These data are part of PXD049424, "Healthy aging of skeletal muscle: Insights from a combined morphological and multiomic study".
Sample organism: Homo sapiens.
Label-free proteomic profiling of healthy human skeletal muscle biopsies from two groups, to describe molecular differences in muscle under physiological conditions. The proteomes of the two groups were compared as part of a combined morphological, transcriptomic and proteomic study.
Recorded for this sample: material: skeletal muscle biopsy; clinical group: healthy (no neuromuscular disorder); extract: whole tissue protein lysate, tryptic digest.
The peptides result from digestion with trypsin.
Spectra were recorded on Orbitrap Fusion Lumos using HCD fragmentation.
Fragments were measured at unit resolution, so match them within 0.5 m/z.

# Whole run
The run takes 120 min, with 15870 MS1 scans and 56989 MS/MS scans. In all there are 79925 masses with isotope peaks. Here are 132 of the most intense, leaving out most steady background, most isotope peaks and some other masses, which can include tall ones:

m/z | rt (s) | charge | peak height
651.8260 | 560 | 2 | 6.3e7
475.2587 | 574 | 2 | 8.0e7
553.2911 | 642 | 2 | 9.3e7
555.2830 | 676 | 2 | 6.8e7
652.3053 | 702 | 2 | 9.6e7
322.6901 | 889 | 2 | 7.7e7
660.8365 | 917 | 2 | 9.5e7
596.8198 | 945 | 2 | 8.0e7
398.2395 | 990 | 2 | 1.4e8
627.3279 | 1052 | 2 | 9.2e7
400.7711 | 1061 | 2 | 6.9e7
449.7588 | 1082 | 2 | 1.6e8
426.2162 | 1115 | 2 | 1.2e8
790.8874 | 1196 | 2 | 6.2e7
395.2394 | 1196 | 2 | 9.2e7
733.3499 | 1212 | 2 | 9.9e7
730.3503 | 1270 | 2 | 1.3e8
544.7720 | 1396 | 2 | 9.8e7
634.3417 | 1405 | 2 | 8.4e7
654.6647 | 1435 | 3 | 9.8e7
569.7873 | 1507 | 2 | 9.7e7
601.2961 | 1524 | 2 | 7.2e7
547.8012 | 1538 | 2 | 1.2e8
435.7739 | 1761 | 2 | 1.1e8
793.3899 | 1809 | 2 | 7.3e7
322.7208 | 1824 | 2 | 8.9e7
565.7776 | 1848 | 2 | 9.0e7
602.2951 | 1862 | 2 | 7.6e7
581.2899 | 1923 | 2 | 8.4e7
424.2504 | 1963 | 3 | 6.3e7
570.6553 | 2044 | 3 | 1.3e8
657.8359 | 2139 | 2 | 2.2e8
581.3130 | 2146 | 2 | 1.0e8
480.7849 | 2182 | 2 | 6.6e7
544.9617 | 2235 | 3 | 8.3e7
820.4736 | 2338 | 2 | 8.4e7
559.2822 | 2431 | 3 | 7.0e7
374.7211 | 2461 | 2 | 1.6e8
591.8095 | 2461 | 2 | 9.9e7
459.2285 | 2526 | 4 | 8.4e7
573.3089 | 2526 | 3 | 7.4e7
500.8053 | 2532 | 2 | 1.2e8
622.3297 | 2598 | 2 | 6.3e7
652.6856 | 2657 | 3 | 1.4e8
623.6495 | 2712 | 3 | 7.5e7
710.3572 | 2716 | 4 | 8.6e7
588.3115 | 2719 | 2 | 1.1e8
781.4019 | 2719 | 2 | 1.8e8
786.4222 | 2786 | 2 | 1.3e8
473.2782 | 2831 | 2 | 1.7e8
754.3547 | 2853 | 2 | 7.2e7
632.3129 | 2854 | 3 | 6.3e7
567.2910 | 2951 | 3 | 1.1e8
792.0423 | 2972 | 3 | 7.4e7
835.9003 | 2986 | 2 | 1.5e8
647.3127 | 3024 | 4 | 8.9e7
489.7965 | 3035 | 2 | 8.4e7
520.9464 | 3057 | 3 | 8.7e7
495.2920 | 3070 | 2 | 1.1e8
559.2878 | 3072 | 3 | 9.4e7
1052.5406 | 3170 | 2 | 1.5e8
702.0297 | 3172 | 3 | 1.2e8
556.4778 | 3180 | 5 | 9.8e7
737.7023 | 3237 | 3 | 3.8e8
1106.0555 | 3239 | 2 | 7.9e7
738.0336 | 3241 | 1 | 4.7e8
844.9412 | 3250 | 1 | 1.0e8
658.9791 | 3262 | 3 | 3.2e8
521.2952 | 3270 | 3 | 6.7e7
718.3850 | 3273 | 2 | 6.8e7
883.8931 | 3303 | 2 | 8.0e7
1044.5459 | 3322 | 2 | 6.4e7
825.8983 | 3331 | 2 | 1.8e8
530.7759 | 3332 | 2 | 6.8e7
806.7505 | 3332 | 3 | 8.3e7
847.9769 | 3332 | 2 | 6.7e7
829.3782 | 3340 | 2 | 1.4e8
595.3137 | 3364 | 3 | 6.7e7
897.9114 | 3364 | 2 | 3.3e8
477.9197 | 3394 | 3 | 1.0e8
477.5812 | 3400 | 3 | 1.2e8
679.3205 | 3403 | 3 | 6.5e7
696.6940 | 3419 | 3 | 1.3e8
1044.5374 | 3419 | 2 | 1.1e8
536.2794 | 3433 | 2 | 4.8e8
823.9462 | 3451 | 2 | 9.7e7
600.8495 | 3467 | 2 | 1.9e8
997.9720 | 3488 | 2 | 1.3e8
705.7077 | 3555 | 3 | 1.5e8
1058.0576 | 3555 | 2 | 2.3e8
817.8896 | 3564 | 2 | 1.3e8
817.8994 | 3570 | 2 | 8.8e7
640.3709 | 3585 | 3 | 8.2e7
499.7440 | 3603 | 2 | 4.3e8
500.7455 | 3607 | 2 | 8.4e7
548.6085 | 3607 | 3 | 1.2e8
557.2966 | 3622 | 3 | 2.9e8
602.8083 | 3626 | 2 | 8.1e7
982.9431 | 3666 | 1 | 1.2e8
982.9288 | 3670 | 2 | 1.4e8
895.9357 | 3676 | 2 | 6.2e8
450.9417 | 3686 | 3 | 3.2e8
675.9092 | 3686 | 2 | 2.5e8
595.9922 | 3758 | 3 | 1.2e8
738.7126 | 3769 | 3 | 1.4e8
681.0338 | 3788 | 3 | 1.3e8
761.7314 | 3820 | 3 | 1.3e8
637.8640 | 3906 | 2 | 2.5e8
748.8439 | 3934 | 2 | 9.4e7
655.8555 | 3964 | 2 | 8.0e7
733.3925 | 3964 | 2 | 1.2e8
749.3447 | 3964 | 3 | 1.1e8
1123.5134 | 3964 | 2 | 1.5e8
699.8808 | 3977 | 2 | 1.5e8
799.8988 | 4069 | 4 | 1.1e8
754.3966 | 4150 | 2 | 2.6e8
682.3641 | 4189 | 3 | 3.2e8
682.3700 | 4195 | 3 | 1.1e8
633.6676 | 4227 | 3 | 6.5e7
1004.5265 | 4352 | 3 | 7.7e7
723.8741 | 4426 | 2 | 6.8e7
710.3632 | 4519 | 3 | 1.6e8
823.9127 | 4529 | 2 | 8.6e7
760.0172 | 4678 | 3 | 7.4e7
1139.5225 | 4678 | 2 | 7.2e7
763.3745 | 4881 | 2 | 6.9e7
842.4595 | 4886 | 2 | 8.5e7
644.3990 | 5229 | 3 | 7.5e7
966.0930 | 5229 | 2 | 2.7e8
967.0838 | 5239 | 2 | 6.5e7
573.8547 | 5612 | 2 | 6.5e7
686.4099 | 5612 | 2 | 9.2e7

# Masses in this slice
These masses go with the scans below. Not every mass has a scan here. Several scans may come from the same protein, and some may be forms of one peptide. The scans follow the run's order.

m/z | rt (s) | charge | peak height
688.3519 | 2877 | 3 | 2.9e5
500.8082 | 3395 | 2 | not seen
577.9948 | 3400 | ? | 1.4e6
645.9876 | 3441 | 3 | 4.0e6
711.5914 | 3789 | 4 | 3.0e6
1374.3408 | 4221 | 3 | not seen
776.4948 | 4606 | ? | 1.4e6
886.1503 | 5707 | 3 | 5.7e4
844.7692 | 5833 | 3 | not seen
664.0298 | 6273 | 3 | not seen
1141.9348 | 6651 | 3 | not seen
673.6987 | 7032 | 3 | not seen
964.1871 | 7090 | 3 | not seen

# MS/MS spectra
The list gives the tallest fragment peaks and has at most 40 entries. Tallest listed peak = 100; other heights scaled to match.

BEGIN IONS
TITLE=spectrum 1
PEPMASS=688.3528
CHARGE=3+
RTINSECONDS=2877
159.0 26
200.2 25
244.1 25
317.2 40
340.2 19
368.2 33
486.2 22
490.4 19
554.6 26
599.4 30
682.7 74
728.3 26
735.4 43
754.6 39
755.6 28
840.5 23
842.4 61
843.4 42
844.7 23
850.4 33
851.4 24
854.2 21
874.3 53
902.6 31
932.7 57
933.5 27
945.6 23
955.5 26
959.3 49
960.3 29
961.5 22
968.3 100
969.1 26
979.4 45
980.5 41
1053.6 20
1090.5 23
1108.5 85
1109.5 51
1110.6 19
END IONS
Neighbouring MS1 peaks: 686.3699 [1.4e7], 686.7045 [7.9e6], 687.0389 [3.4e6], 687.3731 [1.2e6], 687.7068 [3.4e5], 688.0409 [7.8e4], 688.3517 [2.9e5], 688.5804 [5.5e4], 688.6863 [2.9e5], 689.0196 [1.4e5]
Potential peptides:
1. KAGTQIENIEEDFRDGLK (0.99)
What each peak is: 968.3 is y17²⁺, 1108.5 is y9, 682.7 is precursor-H2O³⁺, 842.4 is b8, 932.7 is y16²⁺, 874.3 is b15²⁺, 1109.5 is y9+i, 959.3 is b17²⁺, 979.4 is y8, 735.4 is y6, 843.4 is b8+i, 317.2 is y3, 850.4 is y7, 368.2 is y6²⁺, 902.6 is b16²⁺, 599.4 is b6, 955.5 is b9, 554.6 is y9²⁺, 728.3 is b7, 159.0 is y3²⁺, 200.2 is b2, 244.1 is b5²⁺, 1090.5 is y9-H2O, 486.2 is b5, 340.2 is b4-H2O, 490.4 is y8²⁺

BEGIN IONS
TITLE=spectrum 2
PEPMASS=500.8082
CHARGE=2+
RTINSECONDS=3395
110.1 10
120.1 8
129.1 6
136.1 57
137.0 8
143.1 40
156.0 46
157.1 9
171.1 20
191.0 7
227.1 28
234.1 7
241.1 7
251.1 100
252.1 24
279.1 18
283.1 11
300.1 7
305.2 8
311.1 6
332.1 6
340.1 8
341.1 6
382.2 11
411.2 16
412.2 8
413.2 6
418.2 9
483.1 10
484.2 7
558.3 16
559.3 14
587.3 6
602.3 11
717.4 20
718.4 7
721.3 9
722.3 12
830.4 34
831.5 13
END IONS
Potential peptides:
1. AVLDALLASK (0.90)
What each peak is: 143.1 is a2, 830.4 is y8, 717.4 is y7, 171.1 is b2, 831.5 is y8+i, 382.2 is b4-NH3, 602.3 is y6, 418.2 is y4, 305.2 is y3, 718.4 is y7+i, 234.1 is y2, 129.1 is y1-H2O

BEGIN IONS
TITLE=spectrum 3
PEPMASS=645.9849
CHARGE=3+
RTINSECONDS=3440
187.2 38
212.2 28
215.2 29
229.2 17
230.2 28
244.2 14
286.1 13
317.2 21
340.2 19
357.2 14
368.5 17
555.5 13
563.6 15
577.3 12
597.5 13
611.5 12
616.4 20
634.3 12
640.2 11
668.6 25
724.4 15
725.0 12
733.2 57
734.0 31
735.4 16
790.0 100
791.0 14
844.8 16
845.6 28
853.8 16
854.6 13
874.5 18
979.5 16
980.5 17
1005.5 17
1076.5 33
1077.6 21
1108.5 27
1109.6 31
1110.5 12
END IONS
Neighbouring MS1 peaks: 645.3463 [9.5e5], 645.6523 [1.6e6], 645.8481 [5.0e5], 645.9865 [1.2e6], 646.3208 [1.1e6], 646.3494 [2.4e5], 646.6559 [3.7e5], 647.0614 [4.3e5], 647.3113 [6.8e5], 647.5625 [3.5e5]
Against scan 1, the neutral mass is about 127.10 Da lighter. The peaks in common include scan 1's y3, y6, y6²⁺, y8 and y9.
Potential peptides:
1. AGTQIEN(deam)IEEDFRDGLK (0.80)
What each peak is: 790.0 is y13²⁺, 733.2 is y12²⁺, 212.2 is b3-H2O, 230.2 is b3, 1108.5 is y9, 317.2 is y3, 340.2 is b4-H2O, 368.5 is y6²⁺, 979.5 is y8, 735.4 is y6, 724.4 is y12-H2O²⁺, 611.5 is y10²⁺, 640.2 is precursor-H2O³⁺

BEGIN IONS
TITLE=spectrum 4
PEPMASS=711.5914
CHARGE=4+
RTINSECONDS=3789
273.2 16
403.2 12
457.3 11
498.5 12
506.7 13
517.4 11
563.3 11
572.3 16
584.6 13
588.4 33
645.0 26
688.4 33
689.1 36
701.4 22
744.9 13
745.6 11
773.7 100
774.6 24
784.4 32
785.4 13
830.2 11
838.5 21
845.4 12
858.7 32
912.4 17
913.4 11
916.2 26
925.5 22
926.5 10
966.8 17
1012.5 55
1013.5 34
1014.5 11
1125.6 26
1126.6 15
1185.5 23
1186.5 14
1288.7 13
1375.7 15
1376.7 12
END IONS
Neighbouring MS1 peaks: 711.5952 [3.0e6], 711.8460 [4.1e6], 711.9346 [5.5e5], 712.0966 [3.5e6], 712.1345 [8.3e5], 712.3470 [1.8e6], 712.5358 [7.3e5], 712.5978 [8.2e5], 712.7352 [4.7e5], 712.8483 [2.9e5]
Potential peptides:
1. NWRDPDQTDGP(ox)GLSYLSSHIANVER (0.90)
What each peak is: 773.7 is y14²⁺, 1012.5 is y9, 588.4 is y5, 688.4 is y12²⁺, 784.4 is b6, 858.7 is y16²⁺, 916.2 is y17²⁺, 645.0 is y11²⁺ or y18³⁺, 1125.6 is y10, 1185.5 is b10, 925.5 is y8, 701.4 is y6, 838.5 is y7, 912.4 is b7, 966.8 is y18²⁺, 572.3 is b4, 273.2 is a2, 1375.7 is y12, 1126.6 is y10+i, 1186.5 is b10+i, 744.9 is y13²⁺, 1288.7 is y11, 785.4 is b6+i, 1376.7 is y12+i, 403.2 is y3, 517.4 is y4, 457.3 is b3, 563.3 is y10²⁺, 830.2 is y15²⁺, 913.4 is b7+i, 926.5 is y8+i

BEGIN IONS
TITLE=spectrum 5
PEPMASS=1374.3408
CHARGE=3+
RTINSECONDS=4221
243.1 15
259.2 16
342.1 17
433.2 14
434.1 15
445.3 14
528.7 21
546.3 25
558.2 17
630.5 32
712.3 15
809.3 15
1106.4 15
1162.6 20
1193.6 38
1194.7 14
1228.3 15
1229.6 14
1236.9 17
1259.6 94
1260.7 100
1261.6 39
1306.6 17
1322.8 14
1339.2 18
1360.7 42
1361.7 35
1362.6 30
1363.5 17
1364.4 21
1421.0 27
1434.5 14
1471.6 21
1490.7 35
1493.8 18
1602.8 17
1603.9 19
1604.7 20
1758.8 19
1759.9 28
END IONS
Potential peptides:
1. VLESEVAGTAQC(cam)EGLETQETEVGVIETPGTETEVLGTQK as its M+2 isotope (0.60)
What each peak is: 1259.6 is y12, 1360.7 is y13, 1361.7 is y13+i, 630.5 is y12²⁺, 546.3 is y5, 1471.6 is y14-H2O, 1162.6 is y11, 1603.9 is y15+i, 1758.8 is y17, 1602.8 is y15, 1306.6 is b25-H2O²⁺, 558.2 is b5, 342.1 is b3, 433.2 is y4

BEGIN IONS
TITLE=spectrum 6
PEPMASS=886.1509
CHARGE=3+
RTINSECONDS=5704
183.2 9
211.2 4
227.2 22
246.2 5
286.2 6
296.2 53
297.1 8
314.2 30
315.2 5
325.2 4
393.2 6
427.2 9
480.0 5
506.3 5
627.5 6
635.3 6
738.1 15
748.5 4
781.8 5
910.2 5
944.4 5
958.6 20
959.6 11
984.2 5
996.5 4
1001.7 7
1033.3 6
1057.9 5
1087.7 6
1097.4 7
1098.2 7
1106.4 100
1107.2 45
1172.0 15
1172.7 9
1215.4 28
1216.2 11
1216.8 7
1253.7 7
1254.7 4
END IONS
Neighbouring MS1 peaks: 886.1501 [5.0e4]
Potential peptides: not identified

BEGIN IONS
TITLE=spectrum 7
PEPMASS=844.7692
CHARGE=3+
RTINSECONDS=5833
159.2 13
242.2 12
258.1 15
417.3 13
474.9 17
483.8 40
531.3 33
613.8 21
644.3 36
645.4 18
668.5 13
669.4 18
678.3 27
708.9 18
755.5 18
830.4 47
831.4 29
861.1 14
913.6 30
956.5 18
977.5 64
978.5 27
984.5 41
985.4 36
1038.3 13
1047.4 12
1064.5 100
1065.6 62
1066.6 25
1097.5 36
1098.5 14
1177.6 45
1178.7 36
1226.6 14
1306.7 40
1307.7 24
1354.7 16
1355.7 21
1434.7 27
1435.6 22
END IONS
Potential peptides:
1. LDRDPASGTALQEISFWLNLER as its M+1 isotope (0.70)
2. LDRDPASGTALQ(deam)EISFWLNLER (0.20)
Deamidation and a 13C precursor both add about 1 Da.
What each peak is, assuming the first: 1064.5 is y8, 977.5 is y7, 1065.6 is y8+i, 830.4 is y6, 1177.6 is y9, 984.5 is b10, 1306.7 is y10, 1097.5 is b11, 1178.7 is y9+i, 644.3 is y5, 531.3 is y4, 913.6 is b9, 831.4 is y6+i, 678.3 is b13²⁺, 978.5 is y7+i, 1434.7 is y11, 1307.7 is y10+i, 1435.6 is y11+i, 645.4 is y5+i, 755.5 is b7, 956.5 is a10, 708.9 is y11-H2O²⁺, 1354.7 is b13, 1098.5 is b11+i, 159.2 is Imm-W, 417.3 is y3

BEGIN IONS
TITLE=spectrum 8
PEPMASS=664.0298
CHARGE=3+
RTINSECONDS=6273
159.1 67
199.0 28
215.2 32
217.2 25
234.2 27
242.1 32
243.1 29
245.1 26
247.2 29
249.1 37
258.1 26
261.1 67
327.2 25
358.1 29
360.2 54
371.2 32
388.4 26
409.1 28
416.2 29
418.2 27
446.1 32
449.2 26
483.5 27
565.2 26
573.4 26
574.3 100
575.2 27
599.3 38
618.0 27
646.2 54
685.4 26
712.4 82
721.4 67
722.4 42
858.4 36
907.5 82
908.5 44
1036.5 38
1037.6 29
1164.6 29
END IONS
Potential peptides:
1. LQEEVLIQEWFTLVNK as its M+1 isotope (0.99)
What each peak is: 574.3 is y5, 907.5 is y7, 712.4 is b6, 159.1 is Imm-W, 721.4 is y6, 261.1 is y2, 360.2 is y3, 908.5 is y7+i, 1036.5 is y8, 599.3 is b5, 242.1 is b2, 371.2 is b3, 1164.6 is y9, 1037.6 is y8+i, 575.2 is y5+i

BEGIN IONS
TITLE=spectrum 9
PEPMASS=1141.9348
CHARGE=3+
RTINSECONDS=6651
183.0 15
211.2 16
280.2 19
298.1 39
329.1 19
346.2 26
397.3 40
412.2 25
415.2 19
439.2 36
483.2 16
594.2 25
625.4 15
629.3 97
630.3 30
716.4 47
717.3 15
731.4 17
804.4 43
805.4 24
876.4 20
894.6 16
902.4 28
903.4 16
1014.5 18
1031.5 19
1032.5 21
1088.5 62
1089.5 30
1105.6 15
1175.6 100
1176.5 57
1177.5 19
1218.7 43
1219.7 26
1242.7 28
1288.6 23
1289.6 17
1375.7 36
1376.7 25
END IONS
Potential peptides:
1. ITTVPLPTAPNIPIIDYEVSISGEWSPWQAK as its M+1 isotope (0.85)
What each peak is: 1175.6 is y10, 629.3 is y5, 1088.5 is y9, 1176.5 is y10+i, 716.4 is y6, 1218.7 is b12, 397.3 is b4-H2O, 298.1 is b3-H2O, 1375.7 is y12, 630.3 is y5+i, 1089.5 is y9+i, 902.4 is y7, 346.2 is y3, 1219.7 is b12+i, 412.2 is b8²⁺, 1376.7 is y12+i, 1288.6 is y11, 876.4 is b9-H2O, 1031.5 is y8, 415.2 is b4, 329.1 is y3-NH3, 1014.5 is y8-NH3, 1289.6 is y11+i, 894.6 is b9, 903.4 is y7+i, 1105.6 is b11, 717.3 is y6+i, 625.4 is b6

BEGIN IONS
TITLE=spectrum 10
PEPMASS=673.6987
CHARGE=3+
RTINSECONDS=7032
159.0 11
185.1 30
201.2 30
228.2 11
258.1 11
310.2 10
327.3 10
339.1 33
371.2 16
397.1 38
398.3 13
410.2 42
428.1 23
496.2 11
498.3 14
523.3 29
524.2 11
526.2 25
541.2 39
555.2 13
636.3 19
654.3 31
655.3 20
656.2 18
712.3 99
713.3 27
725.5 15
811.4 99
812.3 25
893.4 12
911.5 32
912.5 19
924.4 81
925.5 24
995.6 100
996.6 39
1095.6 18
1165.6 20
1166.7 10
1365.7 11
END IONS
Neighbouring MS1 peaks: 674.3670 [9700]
Potential peptides:
1. EVQALIAEGIALVWESYK (0.99)
What each peak is: 995.6 is y8, 712.3 is y5, 811.4 is y6, 924.4 is y7, 410.2 is b4-H2O, 541.2 is b5, 996.6 is y8+i, 397.1 is y3, 339.1 is b3-H2O, 911.5 is b9, 654.3 is b6 or b13²⁺, 201.2 is a2, 523.3 is b5-H2O, 713.3 is y5+i, 526.2 is y4, 812.3 is y6+i, 925.5 is y7+i, 428.1 is b4, 1165.6 is y10, 636.3 is b6-H2O, 912.5 is b9+i, 1095.6 is b11, 725.5 is b7, 498.3 is y8²⁺, 398.3 is y3+i, 555.2 is y9²⁺, 893.4 is b9-H2O, 159.0 is Imm-W, 1365.7 is y12, 310.2 is y2, 1166.7 is y10+i

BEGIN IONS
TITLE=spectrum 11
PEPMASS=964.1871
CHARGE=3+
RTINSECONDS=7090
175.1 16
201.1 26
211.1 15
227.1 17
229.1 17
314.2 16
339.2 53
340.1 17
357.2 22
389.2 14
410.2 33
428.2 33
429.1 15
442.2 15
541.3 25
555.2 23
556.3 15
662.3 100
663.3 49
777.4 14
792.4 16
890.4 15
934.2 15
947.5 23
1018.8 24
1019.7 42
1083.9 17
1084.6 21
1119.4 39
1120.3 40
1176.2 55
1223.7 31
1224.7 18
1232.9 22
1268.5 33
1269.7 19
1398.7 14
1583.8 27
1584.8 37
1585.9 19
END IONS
Against scan 10, this peptide measures about 871.47 Da heavier. Recurring here: that scan's b4 and b5. Moved by the same mass, divided by the ion's charge: scan 10's y3 to 1268.5 (y10 here), y5 to 1583.8 (y12 here), y8²⁺ to 934.2 (y15²⁺ here).
Potential peptides:
1. EVQALIAEGIALVWESYKLDPYVQR (0.99)
What each peak is: 662.3 is y5, 339.2 is b3-H2O, 663.3 is y5+i, 1119.4 is y19²⁺, 410.2 is b4-H2O, 428.2 is b4, 1268.5 is y10, 1583.8 is y12, 201.1 is a2, 541.3 is b5, 1018.8 is y17²⁺, 357.2 is b3, 1269.7 is y10+i, 1083.9 is y18²⁺, 229.1 is b2, 792.4 is y12²⁺, 175.1 is y1, 934.2 is y15²⁺, 890.4 is y7, 211.1 is b2-H2O, 777.4 is y6, 389.2 is y6²⁺

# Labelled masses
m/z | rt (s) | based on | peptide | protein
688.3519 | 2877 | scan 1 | KAGTQIENIEEDFRDGLK | ACTN1
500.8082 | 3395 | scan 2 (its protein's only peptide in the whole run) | AVLDALLASK | MAP1S (rests on one peptide)
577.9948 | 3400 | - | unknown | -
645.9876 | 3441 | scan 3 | AGTQIEN(deam)IEEDFRDGLK (uncertain) | ACTN1, if the peptide is right
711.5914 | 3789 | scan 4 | NWRDPDQTDGP(ox)GLSYLSSHIANVER | GSN of Bos taurus, a contaminant
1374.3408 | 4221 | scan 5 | VLESEVAGTAQC(cam)EGLETQETEVGVIETPGTETEVLGTQK as its M+2 isotope (uncertain) | EHBP1L1, if the peptide is right
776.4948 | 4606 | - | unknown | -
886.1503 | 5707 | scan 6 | unknown | -
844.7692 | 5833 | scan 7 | LDRDPASGTALQEISFWLNLER as its M+1 isotope (uncertain) | DYNC1H1
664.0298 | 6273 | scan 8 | LQEEVLIQEWFTLVNK as its M+1 isotope | EHBP1L1
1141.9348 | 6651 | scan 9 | ITTVPLPTAPNIPIIDYEVSISGEWSPWQAK as its M+1 isotope | DYNC1H1
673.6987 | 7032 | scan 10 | EVQALIAEGIALVWESYK | DYNC1H1
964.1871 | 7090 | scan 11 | EVQALIAEGIALVWESYKLDPYVQR | DYNC1H1

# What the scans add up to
- Scans 7, 9, 10 and 11: 4 peptides of Cytoplasmic dynein 1 heavy chain 1 (DYNC1H1, Q14204). These scans cover residues 262-283, 811-835 and 2521-2551 of its 4646 residues.